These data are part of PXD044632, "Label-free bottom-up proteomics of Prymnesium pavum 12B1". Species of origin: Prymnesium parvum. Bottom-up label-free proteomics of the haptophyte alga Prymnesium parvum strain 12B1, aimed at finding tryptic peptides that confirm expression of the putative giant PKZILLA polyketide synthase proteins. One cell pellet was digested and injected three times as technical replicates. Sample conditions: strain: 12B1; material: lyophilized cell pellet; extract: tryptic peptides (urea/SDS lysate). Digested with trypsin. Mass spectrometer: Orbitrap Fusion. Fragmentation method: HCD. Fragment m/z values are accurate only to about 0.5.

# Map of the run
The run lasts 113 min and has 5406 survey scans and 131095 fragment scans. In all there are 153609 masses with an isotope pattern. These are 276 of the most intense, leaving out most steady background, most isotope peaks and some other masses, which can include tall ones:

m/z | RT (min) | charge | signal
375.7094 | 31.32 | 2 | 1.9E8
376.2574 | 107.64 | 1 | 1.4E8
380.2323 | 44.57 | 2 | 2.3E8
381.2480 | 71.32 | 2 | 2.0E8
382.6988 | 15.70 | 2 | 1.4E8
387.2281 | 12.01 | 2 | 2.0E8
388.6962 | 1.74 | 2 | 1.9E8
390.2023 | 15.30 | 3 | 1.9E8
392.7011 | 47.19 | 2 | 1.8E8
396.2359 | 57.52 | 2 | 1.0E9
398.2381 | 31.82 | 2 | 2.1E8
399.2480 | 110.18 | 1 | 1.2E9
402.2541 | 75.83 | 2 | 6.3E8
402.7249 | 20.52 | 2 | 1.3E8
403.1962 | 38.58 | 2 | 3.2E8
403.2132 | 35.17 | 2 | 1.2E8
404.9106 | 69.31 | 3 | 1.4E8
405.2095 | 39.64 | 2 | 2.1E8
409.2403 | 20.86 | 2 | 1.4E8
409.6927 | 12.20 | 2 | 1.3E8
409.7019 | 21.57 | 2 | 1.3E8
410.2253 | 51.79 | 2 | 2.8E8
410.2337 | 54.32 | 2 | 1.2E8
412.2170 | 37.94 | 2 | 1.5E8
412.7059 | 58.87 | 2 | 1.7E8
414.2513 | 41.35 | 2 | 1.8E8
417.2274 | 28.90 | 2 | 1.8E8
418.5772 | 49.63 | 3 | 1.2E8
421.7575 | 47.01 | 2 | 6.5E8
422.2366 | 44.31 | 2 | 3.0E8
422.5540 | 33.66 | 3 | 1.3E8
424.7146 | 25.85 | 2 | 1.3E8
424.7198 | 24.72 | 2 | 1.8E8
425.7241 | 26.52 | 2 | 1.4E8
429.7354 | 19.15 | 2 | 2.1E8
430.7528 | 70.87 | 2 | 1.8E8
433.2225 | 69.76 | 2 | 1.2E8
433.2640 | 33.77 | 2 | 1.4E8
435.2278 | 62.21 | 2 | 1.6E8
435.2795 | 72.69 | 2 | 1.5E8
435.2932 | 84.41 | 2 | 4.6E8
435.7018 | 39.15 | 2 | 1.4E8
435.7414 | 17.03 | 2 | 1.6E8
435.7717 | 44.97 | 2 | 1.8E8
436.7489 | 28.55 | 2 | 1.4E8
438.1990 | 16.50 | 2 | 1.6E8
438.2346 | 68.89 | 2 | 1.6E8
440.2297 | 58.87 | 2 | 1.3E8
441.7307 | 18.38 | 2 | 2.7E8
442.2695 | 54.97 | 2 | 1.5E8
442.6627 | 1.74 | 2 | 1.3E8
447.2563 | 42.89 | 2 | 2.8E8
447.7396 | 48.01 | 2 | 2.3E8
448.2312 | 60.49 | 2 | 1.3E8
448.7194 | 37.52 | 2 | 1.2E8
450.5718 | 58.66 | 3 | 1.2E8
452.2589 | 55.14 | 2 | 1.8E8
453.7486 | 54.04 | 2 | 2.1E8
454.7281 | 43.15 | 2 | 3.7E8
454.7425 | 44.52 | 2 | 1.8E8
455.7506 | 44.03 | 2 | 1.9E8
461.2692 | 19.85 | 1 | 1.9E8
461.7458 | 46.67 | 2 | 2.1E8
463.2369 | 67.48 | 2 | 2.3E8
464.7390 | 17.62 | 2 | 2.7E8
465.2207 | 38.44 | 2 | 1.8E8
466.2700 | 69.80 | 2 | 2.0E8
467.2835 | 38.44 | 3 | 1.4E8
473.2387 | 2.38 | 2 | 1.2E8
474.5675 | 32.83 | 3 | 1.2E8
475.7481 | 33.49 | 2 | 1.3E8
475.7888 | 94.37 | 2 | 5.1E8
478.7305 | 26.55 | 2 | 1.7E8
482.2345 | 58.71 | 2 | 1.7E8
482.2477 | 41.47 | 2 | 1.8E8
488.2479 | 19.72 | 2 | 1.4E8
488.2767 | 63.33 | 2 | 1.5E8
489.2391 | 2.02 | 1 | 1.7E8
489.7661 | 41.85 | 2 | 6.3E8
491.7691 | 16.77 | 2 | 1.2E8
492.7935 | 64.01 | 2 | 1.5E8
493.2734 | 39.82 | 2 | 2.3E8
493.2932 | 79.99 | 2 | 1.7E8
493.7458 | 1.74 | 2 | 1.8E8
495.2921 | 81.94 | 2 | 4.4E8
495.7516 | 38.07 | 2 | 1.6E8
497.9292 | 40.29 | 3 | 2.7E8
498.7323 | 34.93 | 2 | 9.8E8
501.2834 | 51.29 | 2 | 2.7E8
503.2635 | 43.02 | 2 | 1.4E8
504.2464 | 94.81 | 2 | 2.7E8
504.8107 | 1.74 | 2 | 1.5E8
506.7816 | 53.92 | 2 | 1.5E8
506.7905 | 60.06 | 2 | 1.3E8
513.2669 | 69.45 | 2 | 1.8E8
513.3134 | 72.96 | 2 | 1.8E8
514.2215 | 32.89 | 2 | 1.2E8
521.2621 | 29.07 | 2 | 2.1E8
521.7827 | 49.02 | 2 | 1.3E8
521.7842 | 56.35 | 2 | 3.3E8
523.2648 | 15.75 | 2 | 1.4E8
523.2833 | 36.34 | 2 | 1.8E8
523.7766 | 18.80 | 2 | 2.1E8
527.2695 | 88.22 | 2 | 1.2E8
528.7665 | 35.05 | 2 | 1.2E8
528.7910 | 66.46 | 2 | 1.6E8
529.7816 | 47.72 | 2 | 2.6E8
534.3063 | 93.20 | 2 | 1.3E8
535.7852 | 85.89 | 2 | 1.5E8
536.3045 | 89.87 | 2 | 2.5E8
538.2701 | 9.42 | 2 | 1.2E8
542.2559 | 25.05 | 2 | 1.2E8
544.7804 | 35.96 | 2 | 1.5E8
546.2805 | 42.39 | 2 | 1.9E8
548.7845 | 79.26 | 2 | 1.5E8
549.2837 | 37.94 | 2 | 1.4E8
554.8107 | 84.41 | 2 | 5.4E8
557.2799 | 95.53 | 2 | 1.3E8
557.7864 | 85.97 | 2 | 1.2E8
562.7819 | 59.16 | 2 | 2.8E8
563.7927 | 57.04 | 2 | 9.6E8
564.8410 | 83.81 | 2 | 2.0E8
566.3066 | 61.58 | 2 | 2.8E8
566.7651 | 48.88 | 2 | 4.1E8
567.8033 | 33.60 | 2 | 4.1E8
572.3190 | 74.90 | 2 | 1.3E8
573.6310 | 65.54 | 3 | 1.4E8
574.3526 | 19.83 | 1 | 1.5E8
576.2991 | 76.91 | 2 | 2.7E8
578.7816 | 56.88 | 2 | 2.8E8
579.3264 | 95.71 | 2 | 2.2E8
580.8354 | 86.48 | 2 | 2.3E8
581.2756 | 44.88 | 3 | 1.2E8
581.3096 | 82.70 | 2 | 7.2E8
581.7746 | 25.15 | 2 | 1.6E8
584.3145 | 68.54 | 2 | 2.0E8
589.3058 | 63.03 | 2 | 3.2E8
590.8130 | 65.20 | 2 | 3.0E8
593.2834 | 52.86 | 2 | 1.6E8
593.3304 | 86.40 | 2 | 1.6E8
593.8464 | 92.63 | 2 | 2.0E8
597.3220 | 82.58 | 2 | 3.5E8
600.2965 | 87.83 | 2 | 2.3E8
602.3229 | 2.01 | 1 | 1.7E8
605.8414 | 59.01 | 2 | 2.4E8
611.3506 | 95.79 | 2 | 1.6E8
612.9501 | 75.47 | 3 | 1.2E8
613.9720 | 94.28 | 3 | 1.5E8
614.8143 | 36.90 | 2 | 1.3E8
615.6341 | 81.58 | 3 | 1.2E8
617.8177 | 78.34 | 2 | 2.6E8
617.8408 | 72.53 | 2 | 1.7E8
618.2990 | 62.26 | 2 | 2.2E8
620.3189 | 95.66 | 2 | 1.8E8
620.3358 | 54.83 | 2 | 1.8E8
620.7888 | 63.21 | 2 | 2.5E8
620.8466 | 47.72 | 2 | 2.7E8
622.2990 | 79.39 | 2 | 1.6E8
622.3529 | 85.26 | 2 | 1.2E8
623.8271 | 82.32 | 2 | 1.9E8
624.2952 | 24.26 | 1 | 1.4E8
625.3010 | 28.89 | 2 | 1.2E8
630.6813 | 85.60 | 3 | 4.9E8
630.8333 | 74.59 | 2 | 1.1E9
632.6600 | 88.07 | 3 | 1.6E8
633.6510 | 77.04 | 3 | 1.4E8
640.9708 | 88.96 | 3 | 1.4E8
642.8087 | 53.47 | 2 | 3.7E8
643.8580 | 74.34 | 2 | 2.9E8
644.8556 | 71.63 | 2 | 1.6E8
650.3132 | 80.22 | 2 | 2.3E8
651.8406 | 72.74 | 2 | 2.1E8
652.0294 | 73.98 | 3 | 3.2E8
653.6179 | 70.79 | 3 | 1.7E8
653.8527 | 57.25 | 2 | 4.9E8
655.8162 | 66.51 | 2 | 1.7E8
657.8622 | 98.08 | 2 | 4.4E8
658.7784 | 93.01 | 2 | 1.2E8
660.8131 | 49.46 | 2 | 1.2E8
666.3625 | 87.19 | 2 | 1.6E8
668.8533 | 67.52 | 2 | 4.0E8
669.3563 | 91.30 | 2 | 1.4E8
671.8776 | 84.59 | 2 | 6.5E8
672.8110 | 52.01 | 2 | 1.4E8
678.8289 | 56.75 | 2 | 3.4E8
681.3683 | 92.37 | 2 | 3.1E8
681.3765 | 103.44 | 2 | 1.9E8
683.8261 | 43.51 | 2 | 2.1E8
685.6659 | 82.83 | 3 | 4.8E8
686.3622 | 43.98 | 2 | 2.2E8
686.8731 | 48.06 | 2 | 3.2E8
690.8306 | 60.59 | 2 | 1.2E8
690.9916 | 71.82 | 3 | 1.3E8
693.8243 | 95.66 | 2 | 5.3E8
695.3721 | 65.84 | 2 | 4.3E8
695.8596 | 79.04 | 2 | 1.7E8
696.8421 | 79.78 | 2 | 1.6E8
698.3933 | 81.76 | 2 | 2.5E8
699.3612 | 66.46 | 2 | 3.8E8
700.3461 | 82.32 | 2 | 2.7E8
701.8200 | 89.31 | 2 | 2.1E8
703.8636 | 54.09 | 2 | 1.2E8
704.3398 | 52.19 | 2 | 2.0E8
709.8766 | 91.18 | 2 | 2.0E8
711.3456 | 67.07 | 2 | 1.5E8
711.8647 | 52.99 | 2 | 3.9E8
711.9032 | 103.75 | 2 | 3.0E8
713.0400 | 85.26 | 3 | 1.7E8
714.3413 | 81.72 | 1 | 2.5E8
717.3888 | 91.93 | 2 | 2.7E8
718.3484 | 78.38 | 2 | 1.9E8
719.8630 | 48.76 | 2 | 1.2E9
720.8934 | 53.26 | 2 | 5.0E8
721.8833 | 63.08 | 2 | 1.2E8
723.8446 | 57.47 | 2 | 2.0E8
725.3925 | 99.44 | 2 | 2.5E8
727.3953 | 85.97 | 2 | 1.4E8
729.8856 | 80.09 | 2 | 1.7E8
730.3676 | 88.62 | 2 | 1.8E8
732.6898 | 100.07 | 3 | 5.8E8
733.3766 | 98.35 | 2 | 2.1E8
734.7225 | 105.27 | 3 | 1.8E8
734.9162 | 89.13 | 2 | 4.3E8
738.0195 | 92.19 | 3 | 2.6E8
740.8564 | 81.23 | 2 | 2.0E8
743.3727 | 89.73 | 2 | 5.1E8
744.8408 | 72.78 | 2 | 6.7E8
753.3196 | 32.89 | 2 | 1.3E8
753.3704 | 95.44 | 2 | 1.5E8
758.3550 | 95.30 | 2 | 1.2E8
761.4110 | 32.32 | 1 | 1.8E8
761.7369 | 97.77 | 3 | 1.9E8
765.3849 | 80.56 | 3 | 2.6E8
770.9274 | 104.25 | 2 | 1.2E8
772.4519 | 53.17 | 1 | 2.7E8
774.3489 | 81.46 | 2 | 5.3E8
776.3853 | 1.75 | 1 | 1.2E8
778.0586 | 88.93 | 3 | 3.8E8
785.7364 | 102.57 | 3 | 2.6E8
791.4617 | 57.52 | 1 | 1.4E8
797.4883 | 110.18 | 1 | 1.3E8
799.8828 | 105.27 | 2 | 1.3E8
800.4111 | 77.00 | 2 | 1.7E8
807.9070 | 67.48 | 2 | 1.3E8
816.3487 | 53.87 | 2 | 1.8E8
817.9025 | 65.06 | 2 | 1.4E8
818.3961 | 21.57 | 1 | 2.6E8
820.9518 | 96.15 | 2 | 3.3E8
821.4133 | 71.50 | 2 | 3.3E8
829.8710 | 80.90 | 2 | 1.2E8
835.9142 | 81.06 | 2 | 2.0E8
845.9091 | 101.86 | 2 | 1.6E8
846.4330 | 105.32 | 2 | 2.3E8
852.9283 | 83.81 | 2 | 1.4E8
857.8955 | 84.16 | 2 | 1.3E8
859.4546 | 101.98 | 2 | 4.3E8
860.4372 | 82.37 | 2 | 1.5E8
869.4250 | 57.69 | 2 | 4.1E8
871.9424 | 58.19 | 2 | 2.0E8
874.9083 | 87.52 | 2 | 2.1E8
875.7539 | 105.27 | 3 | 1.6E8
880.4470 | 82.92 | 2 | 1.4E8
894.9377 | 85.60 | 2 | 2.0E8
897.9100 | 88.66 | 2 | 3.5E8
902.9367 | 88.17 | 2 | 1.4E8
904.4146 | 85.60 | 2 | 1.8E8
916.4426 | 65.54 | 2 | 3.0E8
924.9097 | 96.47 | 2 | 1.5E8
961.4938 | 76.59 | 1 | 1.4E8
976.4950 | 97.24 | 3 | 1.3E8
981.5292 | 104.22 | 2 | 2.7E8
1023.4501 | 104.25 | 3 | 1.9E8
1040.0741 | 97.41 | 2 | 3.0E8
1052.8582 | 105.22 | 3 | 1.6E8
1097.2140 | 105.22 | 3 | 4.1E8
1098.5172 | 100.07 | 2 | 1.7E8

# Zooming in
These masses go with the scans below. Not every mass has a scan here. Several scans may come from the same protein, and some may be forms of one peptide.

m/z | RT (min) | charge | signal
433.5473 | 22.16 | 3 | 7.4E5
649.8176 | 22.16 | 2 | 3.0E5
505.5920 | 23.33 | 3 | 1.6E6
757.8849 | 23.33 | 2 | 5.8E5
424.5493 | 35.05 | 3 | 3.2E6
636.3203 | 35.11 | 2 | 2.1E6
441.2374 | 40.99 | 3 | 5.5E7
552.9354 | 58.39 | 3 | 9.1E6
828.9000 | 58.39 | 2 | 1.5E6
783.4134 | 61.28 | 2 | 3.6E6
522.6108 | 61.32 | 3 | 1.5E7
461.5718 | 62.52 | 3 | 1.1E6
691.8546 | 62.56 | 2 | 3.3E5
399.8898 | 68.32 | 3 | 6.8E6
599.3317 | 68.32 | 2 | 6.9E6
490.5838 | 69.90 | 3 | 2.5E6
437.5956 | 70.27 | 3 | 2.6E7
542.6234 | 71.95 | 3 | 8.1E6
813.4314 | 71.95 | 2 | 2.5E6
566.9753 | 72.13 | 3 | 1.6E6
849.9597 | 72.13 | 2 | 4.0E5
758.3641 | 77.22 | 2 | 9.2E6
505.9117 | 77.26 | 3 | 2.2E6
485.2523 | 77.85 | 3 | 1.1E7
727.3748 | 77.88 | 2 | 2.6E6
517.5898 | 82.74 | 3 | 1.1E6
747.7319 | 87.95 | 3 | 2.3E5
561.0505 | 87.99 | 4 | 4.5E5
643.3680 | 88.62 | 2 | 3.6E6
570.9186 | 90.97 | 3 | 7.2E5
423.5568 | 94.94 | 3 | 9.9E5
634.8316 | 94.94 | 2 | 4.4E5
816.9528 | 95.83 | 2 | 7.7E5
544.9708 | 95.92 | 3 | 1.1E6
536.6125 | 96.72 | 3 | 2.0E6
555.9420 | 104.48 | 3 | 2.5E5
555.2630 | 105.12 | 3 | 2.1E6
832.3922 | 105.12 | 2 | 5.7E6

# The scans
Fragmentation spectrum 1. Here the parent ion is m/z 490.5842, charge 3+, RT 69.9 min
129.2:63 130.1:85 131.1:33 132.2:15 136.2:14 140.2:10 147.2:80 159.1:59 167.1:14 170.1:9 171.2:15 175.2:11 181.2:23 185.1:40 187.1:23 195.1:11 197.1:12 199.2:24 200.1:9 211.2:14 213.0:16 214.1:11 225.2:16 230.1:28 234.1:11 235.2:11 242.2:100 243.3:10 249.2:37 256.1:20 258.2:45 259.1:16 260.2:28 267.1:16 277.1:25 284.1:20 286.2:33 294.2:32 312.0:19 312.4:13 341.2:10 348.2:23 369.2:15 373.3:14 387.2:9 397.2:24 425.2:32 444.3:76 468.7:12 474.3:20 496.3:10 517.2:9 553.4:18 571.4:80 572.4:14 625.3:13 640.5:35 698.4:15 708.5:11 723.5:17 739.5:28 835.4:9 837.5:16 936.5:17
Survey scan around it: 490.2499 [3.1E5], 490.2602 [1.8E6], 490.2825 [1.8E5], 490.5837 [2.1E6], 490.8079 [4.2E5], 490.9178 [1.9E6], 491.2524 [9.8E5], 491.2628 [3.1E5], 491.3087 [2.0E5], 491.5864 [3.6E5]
First choice: M(+15.99)EAWVEHPTLLK 99%
Annotation:
y1-H2O 129.2
y1 147.2
immonium W 159.1
y2-H2O 242.2
a2 249.2
y2 260.2
b2 277.1
y5(2+) 286.2
b3 348.2
y3 373.3
y8(2+) 468.7
y4 474.3
y5 571.4
y5 iso1 572.4
y6 708.5
y7 837.5
y8 936.5

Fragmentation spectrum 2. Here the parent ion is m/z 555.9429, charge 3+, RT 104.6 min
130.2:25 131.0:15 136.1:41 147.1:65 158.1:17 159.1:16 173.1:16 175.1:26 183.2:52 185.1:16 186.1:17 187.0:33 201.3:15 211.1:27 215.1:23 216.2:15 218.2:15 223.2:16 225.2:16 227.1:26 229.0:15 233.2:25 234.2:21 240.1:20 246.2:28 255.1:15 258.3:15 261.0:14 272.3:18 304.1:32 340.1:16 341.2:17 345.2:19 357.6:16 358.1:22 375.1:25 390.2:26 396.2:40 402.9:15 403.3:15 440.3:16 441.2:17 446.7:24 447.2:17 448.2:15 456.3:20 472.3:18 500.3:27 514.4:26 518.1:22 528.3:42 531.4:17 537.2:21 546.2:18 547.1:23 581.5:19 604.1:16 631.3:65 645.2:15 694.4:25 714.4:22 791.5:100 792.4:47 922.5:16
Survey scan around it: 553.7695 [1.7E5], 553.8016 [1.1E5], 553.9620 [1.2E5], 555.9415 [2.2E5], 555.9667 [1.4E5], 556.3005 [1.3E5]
First choice: MGDVIDIMPYEGVVK 99%
Annotation:
immonium Y 136.1
y1 147.1
y3(2+) 173.1
y2 246.2
b3 304.1
y3 345.2
y7(2+) 396.2
b4 403.3
y5 531.4
b6 631.3
y6 694.4
y7 791.5
y7 iso1 792.4
y8 922.5

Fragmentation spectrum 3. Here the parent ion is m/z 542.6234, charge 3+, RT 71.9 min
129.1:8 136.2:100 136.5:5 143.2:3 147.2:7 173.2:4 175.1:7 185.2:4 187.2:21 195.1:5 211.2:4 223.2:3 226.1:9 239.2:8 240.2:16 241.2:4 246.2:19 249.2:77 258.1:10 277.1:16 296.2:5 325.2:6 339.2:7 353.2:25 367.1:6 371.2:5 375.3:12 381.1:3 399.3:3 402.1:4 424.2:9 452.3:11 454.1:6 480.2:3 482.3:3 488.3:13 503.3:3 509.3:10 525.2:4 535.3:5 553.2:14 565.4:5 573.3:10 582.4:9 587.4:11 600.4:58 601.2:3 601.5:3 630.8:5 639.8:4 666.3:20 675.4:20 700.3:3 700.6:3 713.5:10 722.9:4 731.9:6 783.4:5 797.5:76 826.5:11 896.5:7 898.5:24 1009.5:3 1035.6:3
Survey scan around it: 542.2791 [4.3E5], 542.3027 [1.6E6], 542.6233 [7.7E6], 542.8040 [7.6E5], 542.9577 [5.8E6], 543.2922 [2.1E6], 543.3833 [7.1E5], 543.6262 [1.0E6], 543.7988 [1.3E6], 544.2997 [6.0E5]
First choice: YLADAGHTPLVLEAR 99%
Annotation:
immonium Y 136.2
y1 175.1
y2 246.2
a2 249.2
b2 277.1
y3 375.3
y7(2+) 399.3
y4 488.3
y9-H2O(2+) 509.3
b6-H2O or y11-H2O(2+) 573.3
y11(2+) 582.4
y5 587.4
y12(2+) 639.8
y13-H2O(2+) 666.3
y13(2+) 675.4
y14(2+) 731.9
y7 797.5
y8 898.5
y9 1035.6

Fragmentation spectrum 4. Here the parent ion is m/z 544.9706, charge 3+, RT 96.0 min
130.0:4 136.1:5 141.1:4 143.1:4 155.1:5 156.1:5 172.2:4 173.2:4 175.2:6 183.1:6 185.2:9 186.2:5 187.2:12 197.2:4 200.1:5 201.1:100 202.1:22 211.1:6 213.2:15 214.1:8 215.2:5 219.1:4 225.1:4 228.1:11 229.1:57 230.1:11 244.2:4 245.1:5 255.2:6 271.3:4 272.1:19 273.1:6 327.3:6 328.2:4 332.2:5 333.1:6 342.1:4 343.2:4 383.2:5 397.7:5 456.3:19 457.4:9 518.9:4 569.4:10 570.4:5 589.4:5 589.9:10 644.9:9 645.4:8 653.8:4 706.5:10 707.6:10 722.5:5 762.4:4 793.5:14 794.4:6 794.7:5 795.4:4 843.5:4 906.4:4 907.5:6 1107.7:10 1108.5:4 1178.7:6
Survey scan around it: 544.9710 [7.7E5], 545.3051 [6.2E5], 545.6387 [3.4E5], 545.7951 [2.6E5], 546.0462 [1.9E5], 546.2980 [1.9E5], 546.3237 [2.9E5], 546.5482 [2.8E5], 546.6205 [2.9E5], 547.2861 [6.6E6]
First choice: DLVQAAELSHIALPR 98%
Annotation:
y1 175.2
a2 201.1
b2-H2O 211.1
b2 229.1
y2 272.1
y4 or b4 456.3
y5 569.4
y6 706.5
y7 793.5
y7 iso1 794.4

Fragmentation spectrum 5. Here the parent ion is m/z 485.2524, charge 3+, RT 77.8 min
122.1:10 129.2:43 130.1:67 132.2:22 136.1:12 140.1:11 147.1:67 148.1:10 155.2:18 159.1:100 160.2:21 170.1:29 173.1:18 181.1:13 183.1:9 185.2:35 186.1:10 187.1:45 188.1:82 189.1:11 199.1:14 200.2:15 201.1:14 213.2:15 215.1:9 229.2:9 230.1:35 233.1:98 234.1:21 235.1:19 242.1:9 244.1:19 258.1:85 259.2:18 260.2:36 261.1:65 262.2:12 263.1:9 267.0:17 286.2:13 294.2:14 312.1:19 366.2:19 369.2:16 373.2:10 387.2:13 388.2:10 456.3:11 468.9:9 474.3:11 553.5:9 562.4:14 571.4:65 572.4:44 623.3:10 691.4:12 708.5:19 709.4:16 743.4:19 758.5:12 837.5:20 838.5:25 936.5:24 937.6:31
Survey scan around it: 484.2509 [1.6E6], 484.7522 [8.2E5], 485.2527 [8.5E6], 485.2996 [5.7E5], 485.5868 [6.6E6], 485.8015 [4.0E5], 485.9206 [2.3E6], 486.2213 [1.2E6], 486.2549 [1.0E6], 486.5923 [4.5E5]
Against scan 1, the neutral mass is about 16.00 Da lighter. The peaks in common include that scan's y2, y3, y4, y5, y6, y7, y8 and y8(2+). Shifted by that mass: that scan's b2 to 261.1.
First choice: MEAWVEHPTLLK 99%
Annotation:
y1-H2O 129.2
y1-NH3 130.1
y1 147.1
immonium W 159.1
y3(2+) 187.1
a2 233.1
y2 260.2
b2 261.1
y3 373.2
y8(2+) 468.9
y4 474.3
y5 571.4
y6-NH3 691.4
y6 708.5
y7 837.5
y8 936.5

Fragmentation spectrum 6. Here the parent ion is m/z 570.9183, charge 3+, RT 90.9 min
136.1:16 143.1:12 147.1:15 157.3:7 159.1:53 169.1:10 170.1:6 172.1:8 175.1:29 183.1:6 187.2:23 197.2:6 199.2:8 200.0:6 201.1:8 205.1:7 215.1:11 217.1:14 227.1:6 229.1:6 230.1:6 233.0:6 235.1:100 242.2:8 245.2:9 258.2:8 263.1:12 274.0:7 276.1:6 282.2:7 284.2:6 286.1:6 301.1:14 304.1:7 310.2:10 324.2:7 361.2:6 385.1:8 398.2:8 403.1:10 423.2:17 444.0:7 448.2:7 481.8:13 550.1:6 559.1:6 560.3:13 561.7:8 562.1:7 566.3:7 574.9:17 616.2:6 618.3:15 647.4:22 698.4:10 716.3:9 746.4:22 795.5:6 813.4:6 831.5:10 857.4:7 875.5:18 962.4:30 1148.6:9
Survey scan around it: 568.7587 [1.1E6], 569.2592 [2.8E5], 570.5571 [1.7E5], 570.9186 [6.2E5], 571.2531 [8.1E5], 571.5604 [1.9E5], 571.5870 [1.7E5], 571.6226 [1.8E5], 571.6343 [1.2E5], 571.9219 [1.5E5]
First choice: DFNGEWSEVSHFTR 99%
Annotation:
immonium W 159.1
y1 175.1
a2 235.1
b2-H2O 245.2
y2-H2O 258.2
b2 263.1
y2 276.1
y5(2+) 324.2
y3 423.2
y8(2+) 481.8
y4 560.3
y9(2+) 574.9
y5 647.4
y6 746.4
y7-H2O 857.4
y7 875.5
y8 962.4
y9 1148.6

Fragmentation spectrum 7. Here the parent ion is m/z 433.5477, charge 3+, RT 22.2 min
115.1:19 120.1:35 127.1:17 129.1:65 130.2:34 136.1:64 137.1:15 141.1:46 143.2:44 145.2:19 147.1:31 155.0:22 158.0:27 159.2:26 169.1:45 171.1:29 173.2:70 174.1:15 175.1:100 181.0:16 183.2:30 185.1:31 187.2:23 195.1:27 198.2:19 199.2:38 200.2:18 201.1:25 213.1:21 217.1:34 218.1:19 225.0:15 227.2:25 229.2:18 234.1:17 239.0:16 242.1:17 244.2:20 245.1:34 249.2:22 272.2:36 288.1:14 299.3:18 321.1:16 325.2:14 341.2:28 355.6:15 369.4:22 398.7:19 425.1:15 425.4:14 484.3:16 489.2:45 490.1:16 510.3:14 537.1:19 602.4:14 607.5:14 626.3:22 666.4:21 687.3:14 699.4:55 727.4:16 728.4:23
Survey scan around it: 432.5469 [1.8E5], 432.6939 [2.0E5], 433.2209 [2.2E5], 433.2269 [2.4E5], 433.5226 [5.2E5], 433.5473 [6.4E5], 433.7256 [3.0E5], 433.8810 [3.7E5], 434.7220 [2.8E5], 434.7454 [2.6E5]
First choice: LLDETTHGQER 95%
Annotation:
y1 175.1
a2 199.2
b2 227.2
y4(2+) 245.1
y4 489.2
y4 iso1 490.1
y5 626.3
y6 727.4

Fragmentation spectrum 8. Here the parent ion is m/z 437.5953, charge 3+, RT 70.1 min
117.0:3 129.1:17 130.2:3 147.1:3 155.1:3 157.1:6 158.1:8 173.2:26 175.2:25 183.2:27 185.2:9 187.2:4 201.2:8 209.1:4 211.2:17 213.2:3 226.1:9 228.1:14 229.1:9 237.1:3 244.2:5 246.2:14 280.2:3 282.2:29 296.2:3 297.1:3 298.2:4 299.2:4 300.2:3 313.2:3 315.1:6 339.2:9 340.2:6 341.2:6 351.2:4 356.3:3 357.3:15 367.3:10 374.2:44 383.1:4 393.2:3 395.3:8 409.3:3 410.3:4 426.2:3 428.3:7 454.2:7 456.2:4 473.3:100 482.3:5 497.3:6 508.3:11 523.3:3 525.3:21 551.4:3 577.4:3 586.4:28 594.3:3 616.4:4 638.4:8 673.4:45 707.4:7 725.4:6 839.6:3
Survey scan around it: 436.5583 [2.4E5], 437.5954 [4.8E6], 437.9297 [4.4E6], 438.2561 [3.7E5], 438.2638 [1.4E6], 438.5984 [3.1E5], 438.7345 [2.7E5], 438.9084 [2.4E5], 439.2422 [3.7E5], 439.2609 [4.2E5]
First choice: VRQLVADTIAPK 80%
Annotation:
y1 147.1
y2-H2O 226.1
a2 228.1
y2 244.2
y3 315.1
a3 356.3
b3-NH3 367.3
y4 428.3
b4 497.3
b10-H2O(2+) 525.3

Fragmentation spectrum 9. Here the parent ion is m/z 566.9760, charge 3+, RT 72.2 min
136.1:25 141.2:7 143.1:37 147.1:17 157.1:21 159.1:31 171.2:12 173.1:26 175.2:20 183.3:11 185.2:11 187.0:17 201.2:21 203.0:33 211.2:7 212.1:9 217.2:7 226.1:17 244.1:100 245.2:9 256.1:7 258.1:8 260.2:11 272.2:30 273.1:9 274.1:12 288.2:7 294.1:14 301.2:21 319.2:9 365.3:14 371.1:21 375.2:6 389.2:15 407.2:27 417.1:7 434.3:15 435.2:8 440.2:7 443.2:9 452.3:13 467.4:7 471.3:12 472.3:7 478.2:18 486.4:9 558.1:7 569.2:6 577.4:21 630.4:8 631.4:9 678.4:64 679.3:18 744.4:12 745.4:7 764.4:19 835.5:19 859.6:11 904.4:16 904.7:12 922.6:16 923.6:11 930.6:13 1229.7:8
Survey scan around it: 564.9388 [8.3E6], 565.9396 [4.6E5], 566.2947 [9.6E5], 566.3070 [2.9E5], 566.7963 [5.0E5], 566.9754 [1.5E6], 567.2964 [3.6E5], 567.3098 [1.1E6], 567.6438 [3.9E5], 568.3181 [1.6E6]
First choice: GIYHPPVASVTVAYPK 99%
Annotation:
immonium Y 136.1
a2 143.1
y1 147.1
b2 171.2
y2-H2O 226.1
y2 244.1
y3-H2O or y7(2+) 389.2
y3 407.2
a4 443.2
b4 471.3
y4 478.2
y5 577.4
y6 678.4
y6 iso1 679.3
b7 764.4
b8 835.5
b9 922.6
b9 iso1 923.6

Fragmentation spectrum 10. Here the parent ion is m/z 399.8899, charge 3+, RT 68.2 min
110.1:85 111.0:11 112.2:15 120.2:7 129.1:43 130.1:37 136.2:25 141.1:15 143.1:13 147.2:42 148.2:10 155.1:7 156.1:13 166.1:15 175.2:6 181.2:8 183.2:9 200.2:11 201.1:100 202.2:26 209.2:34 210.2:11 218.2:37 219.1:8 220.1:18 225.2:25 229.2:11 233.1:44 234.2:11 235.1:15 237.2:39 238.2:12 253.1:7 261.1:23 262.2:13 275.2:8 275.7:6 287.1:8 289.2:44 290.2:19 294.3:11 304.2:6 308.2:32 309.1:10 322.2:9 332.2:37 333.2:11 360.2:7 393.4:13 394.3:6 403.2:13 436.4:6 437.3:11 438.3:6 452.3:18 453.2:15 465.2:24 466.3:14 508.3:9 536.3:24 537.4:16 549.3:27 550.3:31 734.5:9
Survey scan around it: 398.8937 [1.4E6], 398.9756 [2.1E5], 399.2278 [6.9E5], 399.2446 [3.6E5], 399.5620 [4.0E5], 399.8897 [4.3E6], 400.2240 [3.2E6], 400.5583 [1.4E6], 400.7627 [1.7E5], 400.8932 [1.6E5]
First choice: DLVHAIPYAAK 99%
Annotation:
immonium H 110.1
y1-H2O 129.1
immonium Y 136.2
y1 147.2
y2-H2O 200.2
a2 201.1
y2 218.2
b2 229.2
b4(2+) 233.1
y5(2+) 275.2
y3 289.2
y6(2+) 332.2
a4 437.3
y4 452.3
b4 465.2
b5 536.3
y5 549.3

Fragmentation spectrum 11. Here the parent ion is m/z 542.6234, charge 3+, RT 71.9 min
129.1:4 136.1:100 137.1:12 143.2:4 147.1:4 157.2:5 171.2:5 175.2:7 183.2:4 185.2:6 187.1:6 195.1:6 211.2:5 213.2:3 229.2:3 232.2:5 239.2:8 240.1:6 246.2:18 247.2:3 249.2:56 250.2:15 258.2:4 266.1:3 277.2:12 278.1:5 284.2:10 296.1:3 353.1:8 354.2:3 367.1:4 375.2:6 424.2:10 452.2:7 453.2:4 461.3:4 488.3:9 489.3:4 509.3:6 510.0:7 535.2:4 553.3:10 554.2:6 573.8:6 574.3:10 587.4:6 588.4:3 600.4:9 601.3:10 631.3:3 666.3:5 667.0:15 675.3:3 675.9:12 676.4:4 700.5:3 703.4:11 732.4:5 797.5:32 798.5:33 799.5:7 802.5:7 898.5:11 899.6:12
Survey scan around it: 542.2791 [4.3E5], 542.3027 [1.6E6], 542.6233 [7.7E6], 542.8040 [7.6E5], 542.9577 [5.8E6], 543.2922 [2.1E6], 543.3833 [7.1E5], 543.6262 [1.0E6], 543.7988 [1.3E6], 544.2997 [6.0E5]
The same precursor as scan 3 and at about the same time. Recurring here: scan 3's y1, y2, y3, y4, y5, y7, y8 and y13(2+).
First choice: YLADAGHTPLVLEAR 99%
Annotation:
immonium Y 136.1
y1 175.2
y2-NH3 229.2
y2 246.2
a2 249.2
b2 277.2
y3 375.2
y4 488.3
y4 iso1 489.3
b6-NH3 or y11-NH3(2+) 574.3
y5 587.4
y5 iso1 588.4
y13(2+) 675.3
y6 700.5
y7 797.5
y8 898.5

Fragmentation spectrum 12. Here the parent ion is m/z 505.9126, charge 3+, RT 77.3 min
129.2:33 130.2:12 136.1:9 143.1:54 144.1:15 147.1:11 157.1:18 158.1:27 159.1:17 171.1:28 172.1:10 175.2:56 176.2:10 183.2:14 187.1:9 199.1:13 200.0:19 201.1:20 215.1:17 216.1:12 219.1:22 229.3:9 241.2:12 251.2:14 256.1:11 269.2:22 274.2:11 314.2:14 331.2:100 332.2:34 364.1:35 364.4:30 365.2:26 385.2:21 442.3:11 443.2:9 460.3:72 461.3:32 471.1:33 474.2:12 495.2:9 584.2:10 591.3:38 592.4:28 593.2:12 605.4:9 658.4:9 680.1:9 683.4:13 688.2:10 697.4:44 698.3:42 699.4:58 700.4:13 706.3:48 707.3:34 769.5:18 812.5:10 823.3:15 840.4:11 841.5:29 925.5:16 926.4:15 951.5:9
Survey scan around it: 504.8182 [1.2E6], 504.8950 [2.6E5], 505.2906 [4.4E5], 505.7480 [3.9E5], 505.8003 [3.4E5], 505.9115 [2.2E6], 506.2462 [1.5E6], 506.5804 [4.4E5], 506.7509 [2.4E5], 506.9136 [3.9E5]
First choice: ILHMSDIDMEGVR 99%
Annotation:
y1-H2O 157.1
y1-NH3 158.1
y1 175.2
y2 274.2
y3-NH3 314.2
y3 331.2
b3 364.1
y4-H2O 442.3
y4 460.3
b4 495.2
y5 591.3
b6 697.4
y6 706.3
b8 925.5

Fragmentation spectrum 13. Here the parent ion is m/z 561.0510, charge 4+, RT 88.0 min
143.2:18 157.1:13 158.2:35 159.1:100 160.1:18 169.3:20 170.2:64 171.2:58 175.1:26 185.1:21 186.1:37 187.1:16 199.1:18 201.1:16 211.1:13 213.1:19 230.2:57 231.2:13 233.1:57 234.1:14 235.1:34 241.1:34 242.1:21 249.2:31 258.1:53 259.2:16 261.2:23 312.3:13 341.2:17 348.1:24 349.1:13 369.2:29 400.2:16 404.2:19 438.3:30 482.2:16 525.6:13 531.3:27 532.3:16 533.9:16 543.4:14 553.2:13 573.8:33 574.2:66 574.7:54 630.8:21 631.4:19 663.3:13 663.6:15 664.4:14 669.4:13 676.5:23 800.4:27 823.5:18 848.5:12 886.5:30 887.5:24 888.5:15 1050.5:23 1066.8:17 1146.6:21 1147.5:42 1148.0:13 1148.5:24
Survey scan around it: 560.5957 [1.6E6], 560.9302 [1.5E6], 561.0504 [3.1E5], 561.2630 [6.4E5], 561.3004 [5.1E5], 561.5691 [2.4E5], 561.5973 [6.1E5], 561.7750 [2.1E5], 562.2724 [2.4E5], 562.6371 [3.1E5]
First choice: ESLGLAASDAFLSMGKPKPPPK 90%
Annotation:
b2-H2O 199.1
y3 341.2
b4-H2O 369.2
y4 438.3
b5-H2O 482.2
y10(2+) or y15(3+) 533.9
b6-H2O 553.2
y6 663.3
y15(2+) 800.4
y8 848.5
y10 1066.8

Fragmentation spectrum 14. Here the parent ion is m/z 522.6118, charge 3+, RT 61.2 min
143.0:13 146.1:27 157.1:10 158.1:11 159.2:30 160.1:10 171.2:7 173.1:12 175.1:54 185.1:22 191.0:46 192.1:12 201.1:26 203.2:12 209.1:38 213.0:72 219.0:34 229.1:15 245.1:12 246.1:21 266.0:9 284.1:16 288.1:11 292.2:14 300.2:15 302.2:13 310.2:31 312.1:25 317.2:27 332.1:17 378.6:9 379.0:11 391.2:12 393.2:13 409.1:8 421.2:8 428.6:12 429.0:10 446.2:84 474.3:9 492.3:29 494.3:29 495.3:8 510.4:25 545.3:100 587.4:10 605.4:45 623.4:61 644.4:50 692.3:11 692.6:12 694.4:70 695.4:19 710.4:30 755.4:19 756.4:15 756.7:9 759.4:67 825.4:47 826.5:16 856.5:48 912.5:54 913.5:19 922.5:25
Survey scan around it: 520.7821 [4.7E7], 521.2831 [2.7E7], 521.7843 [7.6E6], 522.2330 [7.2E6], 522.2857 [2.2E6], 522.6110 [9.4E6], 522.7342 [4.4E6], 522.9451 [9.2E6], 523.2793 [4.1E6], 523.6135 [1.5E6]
First choice: AHTVTLSPDVVEAAR 99%
Annotation:
y1-H2O 157.1
y1-NH3 158.1
y3(2+) 159.2
y1 175.1
b2 209.1
y2-NH3 229.1
y2 246.1
b3-H2O 292.2
y3-NH3 300.2
b3 310.2
y3 317.2
b4-H2O 391.2
b4 409.1
y8(2+) 428.6
y4 446.2
b5-H2O 492.3
b5 510.4
y5 545.3
b6-H2O 605.4
b6 623.4
y6 644.4
b7 710.4
y7 759.4
y8 856.5
b9 922.5

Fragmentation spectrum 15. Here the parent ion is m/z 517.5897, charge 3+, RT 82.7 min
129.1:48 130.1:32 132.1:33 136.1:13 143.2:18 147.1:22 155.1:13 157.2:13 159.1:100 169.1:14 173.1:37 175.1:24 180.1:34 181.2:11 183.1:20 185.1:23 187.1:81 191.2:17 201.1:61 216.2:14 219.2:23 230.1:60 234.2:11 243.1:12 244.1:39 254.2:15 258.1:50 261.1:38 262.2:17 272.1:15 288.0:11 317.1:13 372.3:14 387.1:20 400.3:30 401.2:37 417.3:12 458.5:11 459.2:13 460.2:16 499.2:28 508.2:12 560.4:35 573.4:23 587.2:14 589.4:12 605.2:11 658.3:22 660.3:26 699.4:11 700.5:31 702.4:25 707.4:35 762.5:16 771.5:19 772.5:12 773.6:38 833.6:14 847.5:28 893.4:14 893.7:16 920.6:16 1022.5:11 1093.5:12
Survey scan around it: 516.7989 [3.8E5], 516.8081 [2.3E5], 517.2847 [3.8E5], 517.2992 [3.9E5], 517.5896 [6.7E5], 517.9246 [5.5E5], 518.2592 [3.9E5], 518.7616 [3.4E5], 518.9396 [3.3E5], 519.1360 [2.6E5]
First choice: AWAEAEWFTSKPK 99%
Annotation:
y1-H2O 129.1
y1 147.1
immonium W 159.1
a2 230.1
y2 244.1
b2 258.1
y3 372.3
y4 459.2
y5 560.4
b6 658.3
y6 707.4
y7 893.4
y8 1022.5
y9 1093.5

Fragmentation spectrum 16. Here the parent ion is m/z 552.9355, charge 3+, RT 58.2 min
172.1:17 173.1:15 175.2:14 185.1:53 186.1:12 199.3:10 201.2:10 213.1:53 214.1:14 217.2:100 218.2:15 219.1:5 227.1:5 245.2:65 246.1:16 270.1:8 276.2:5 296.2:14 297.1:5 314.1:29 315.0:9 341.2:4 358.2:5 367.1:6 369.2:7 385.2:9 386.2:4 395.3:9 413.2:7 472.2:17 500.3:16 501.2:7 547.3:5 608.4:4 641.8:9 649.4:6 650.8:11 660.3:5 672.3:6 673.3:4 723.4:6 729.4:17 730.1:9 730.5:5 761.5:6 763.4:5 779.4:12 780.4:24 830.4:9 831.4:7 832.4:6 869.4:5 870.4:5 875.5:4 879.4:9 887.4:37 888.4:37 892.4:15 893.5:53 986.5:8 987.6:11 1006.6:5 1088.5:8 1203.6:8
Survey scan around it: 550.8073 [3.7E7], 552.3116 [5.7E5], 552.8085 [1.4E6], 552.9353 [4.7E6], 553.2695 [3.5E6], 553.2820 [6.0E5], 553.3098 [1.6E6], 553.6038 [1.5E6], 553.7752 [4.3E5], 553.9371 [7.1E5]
First choice: MLIPDTVGTGGDSHTR 99%
Annotation:
y1 175.2
a2 217.2
b2-H2O 227.1
b2 245.2
y2 276.2
b3 358.2
y3-H2O 395.3
y3 413.2
y4 500.3
y4 iso1 501.2
y6 672.3
y7 729.4
y15(2+) 763.4
y8 830.4
y9-H2O 869.4
y9 887.4
y10 986.5

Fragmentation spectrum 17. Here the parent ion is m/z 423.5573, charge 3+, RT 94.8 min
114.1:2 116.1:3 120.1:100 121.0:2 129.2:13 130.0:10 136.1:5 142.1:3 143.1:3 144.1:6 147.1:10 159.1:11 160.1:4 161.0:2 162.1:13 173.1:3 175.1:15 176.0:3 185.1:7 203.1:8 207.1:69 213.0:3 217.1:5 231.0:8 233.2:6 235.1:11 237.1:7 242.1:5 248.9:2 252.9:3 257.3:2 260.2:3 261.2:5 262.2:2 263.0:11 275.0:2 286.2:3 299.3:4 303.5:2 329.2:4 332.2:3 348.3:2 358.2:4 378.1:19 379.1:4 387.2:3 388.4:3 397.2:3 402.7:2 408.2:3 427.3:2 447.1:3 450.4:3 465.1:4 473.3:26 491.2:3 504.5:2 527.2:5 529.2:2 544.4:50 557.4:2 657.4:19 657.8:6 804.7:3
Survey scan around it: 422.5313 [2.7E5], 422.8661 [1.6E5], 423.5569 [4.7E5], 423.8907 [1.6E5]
First choice: SFDDFLAGLKR 99%
Annotation:
immonium F 120.1
y1 175.1
a2 207.1
b2-H2O 217.1
b2 235.1
y2-NH3 286.2
y6(2+) 329.2
b4-H2O 447.1
b4 465.1
y4 473.3
y5 544.4
y6 657.4

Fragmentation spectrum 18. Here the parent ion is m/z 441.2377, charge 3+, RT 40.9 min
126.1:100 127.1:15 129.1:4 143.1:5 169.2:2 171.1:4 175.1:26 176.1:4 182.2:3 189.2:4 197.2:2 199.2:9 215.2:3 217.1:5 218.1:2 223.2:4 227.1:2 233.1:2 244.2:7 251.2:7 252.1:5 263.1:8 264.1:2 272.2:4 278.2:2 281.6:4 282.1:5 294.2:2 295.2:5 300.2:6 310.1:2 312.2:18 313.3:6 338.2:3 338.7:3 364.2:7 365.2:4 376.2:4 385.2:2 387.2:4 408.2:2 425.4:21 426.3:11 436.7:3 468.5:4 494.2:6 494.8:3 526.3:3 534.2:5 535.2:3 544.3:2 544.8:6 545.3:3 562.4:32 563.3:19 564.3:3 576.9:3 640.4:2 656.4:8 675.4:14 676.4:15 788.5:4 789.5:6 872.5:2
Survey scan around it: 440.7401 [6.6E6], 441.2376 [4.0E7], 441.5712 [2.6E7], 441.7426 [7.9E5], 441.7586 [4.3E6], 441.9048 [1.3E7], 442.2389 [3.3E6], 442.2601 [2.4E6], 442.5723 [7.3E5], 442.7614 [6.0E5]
First choice: no peptide assigned

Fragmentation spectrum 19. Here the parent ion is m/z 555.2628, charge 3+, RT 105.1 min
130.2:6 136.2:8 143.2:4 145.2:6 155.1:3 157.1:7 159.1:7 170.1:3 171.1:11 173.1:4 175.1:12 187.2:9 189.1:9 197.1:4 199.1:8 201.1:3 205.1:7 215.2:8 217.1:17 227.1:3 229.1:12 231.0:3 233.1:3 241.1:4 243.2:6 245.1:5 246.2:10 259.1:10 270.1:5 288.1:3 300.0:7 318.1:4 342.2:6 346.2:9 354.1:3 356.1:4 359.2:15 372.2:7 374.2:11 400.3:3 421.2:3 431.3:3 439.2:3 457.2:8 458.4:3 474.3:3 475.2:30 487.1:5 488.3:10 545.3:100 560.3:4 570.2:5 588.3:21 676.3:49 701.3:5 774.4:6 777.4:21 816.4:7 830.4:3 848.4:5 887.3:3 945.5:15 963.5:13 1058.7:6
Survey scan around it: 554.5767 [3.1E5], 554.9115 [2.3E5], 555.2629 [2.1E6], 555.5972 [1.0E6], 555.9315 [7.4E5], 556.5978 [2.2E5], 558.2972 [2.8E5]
First choice: TDEEIIDATMGELAR 99%
Annotation:
y1-H2O 157.1
y1 175.1
a2 189.1
b2-H2O 199.1
b2 217.1
y2-NH3 or b4-H2O(2+) 229.1
y2 246.2
a3 318.1
y3-NH3 342.2
b3 346.2
y3 359.2
b4-H2O 457.2
b4 475.2
y4 488.3
y5 545.3
b5 588.3
y6 676.3
y7 777.4
b7 816.4
y8 848.4
b8 887.3
y9-H2O 945.5
y9 963.5

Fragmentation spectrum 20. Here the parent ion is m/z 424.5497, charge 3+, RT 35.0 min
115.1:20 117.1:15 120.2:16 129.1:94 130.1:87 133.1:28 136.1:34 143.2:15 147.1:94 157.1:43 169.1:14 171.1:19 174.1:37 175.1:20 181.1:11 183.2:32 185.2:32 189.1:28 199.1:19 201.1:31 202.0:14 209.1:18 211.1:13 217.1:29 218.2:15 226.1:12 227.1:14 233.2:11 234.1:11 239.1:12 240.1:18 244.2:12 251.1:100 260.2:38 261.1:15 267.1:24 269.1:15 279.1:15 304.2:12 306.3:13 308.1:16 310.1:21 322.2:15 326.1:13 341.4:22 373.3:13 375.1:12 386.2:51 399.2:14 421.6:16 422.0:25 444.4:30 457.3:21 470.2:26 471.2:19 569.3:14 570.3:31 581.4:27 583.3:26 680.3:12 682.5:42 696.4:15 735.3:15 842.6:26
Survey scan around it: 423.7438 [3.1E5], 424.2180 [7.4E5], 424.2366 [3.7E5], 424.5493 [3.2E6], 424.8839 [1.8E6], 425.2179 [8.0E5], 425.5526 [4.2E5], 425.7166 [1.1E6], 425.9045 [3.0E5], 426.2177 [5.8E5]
First choice: NSEVC(+57.02)THALLK 99%
Annotation:
y1-H2O 129.1
y1 147.1
a2 174.1
y2 260.2
y3 373.3
y7(2+) 422.0
y4 444.4
y5 581.4
y6 682.5
y7 842.6

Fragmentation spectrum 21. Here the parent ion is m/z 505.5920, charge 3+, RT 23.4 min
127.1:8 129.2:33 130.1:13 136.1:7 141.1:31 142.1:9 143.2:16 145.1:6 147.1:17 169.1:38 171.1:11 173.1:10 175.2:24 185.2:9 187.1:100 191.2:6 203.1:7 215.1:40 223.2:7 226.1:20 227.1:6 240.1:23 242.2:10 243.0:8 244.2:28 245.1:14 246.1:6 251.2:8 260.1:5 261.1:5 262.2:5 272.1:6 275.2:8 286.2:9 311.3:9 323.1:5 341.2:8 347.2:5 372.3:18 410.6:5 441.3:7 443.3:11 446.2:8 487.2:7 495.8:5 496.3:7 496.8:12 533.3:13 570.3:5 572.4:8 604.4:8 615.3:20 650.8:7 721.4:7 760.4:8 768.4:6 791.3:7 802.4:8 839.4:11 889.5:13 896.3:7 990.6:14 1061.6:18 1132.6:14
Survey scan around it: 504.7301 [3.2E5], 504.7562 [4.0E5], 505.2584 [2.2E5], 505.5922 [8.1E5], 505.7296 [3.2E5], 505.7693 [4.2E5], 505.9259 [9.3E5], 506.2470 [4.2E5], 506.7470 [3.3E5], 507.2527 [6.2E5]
First choice: DVAPAATSTEEAPKK 99%
Annotation:
y1-H2O 129.2
y1 147.1
a2 187.1
b2 215.1
y2 275.2
b3 286.2
y3 372.3
y4 443.3
y9(2+) 495.8
y5 572.4
y12(2+) 615.3
y13(2+) 650.8
y7 802.4
y8 889.5
y9 990.6
y10 1061.6
y11 1132.6

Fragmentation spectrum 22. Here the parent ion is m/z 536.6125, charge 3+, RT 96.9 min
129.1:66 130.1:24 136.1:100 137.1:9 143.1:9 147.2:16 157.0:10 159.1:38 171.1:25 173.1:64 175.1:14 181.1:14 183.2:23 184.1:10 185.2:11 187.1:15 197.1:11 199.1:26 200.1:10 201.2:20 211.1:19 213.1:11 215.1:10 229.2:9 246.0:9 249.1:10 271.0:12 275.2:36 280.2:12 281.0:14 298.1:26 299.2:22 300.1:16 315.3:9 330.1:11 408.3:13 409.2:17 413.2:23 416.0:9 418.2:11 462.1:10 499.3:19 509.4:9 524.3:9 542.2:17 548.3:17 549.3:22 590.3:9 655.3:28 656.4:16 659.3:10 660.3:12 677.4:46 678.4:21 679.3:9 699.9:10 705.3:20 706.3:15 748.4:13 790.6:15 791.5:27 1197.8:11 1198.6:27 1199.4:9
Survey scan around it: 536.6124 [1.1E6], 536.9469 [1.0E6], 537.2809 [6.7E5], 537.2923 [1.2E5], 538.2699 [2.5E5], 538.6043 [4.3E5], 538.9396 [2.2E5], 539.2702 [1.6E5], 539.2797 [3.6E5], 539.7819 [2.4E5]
First choice: LPTVDEYLESWKK 99%
Annotation:
y1-H2O 129.1
immonium Y 136.1
y1 147.2
immonium W 159.1
a2 183.2
b2 211.1
y2 275.2
y4 548.3
b6 655.3
b6 iso1 656.4
y5-H2O 659.3
y5-NH3 660.3
y5 677.4
y5 iso1 678.4

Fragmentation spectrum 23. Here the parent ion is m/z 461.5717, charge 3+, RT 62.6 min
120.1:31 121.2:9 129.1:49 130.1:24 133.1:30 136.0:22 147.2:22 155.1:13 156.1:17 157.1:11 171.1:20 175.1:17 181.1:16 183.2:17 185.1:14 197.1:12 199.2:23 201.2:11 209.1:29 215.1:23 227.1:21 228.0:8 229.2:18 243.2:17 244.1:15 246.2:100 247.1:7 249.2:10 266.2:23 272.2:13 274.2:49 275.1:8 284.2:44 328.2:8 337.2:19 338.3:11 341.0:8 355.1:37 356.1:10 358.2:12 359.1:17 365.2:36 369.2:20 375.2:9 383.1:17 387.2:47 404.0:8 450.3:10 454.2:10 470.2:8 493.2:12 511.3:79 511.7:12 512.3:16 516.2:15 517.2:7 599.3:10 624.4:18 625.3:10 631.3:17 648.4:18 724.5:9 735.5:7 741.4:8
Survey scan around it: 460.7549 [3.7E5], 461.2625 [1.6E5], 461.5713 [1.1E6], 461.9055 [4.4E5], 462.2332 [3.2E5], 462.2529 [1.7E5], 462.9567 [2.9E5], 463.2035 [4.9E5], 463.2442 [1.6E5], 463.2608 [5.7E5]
First choice: C(+57.02)LLEDQLGVAHK 99%
Annotation:
y1-H2O 129.1
a1 133.1
y1 147.2
a2 246.2
y2-H2O 266.2
b2 274.2
y2 284.2
y3-H2O 337.2
y3 355.1
y3 iso1 356.1
b3-H2O 369.2
b3 387.2
y4 454.2
y5 511.3
b4 516.2
y6 624.4
y6 iso1 625.3
b5 631.3
y7-NH3 735.5
b6-H2O 741.4

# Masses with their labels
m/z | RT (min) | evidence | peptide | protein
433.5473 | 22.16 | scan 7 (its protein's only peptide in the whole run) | LLDETTHGQER | Dynein heavy chain (A0AB34IW81) (rests on one peptide)
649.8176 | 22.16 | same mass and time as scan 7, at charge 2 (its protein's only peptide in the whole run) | LLDETTHGQER | Dynein heavy chain (A0AB34IW81) (rests on one peptide)
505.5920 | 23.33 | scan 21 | DVAPAATSTEEAPKK | tRNA-binding domain-containing protein (A0AB34J9X1)
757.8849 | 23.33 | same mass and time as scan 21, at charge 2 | DVAPAATSTEEAPKK | tRNA-binding domain-containing protein (A0AB34J9X1)
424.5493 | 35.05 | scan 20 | NSEVC(+57.02)THALLK | PSI-F (A0AB34KCF5)
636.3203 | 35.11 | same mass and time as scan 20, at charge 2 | NSEVC(+57.02)THALLK | PSI-F (A0AB34KCF5)
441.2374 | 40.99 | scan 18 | unlabelled | -
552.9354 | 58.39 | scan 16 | MLIPDTVGTGGDSHTR | Aconitate hydratase B (A0AB34IB11)
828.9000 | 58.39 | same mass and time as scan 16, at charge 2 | MLIPDTVGTGGDSHTR | Aconitate hydratase B (A0AB34IB11)
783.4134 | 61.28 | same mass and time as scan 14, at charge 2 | AHTVTLSPDVVEAAR | Aconitate hydratase B (A0AB34IB11)
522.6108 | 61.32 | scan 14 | AHTVTLSPDVVEAAR | Aconitate hydratase B (A0AB34IB11)
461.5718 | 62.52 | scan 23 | C(+57.02)LLEDQLGVAHK | ABC transporter domain-containing protein (A0AB34JM39)
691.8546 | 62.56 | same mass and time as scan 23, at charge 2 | C(+57.02)LLEDQLGVAHK | ABC transporter domain-containing protein (A0AB34JM39)
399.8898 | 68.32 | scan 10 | DLVHAIPYAAK | Aconitate hydratase B (A0AB34IB11)
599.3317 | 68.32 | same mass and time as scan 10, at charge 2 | DLVHAIPYAAK | Aconitate hydratase B (A0AB34IB11)
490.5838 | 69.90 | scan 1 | M(+15.99)EAWVEHPTLLK | Aconitate hydratase B (A0AB34IB11)
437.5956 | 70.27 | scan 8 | VRQLVADTIAPK (uncertain) | -
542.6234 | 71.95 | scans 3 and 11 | YLADAGHTPLVLEAR | PDS
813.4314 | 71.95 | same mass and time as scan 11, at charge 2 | YLADAGHTPLVLEAR | PDS
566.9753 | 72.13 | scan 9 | GIYHPPVASVTVAYPK | Protoporphyrinogen oxidase (A0AB34K745)
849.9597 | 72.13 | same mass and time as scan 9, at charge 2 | GIYHPPVASVTVAYPK | Protoporphyrinogen oxidase (A0AB34K745)
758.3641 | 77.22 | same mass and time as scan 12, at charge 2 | ILHMSDIDMEGVR | Tim44-like domain-containing protein (A0AB34IYE8)
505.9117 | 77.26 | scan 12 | ILHMSDIDMEGVR | Tim44-like domain-containing protein (A0AB34IYE8)
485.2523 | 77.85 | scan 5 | MEAWVEHPTLLK | Aconitate hydratase B (A0AB34IB11)
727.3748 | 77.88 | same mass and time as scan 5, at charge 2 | MEAWVEHPTLLK | Aconitate hydratase B (A0AB34IB11)
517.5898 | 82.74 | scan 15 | AWAEAEWFTSKPK | Aconitate hydratase B (A0AB34IB11)
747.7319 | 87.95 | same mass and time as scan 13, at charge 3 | ESLGLAASDAFLSMGKPKPPPK | Aconitate hydratase B (A0AB34IB11)
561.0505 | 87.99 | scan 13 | ESLGLAASDAFLSMGKPKPPPK | Aconitate hydratase B (A0AB34IB11)
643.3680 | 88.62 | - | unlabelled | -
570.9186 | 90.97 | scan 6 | DFNGEWSEVSHFTR | tRNA-binding domain-containing protein (A0AB34J9X1)
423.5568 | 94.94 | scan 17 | SFDDFLAGLKR | Uncharacterized protein (A0AB34IXM1)
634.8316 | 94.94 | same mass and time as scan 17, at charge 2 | SFDDFLAGLKR | Uncharacterized protein (A0AB34IXM1)
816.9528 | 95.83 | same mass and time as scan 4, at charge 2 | DLVQAAELSHIALPR | Uncharacterized protein (A0AB34J0L7)
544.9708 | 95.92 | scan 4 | DLVQAAELSHIALPR | Uncharacterized protein (A0AB34J0L7)
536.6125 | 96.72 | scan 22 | LPTVDEYLESWKK | Aconitate hydratase B (A0AB34IB11)
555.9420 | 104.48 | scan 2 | MGDVIDIMPYEGVVK | Aconitate hydratase B (A0AB34IB11)
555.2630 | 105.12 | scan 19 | TDEEIIDATMGELAR | PDS
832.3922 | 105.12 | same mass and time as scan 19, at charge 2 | TDEEIIDATMGELAR | PDS

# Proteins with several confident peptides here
- Scans 1, 2, 5, 10, 13, 14, 15, 16 and 22: 8 peptides of Aconitate hydratase B (AB1Y20_016560, A0AB34IB11). These scans cover residues 181-193, 328-342, 384-405, 511-526, 573-583, 673-684, 845-857 and 881-895 of its 900 residues.
- Scans 3, 11 and 19: 2 peptides of Amine oxidase (PDS, A0A2H4YKL1). These scans cover residues 88-102 and 436-450 of its 621 residues.
- Scans 6 and 21: 2 peptides of tRNA-binding domain-containing protein (AB1Y20_002728, A0AB34J9X1). These scans cover residues 30-43 and 174-188 of its 377 residues.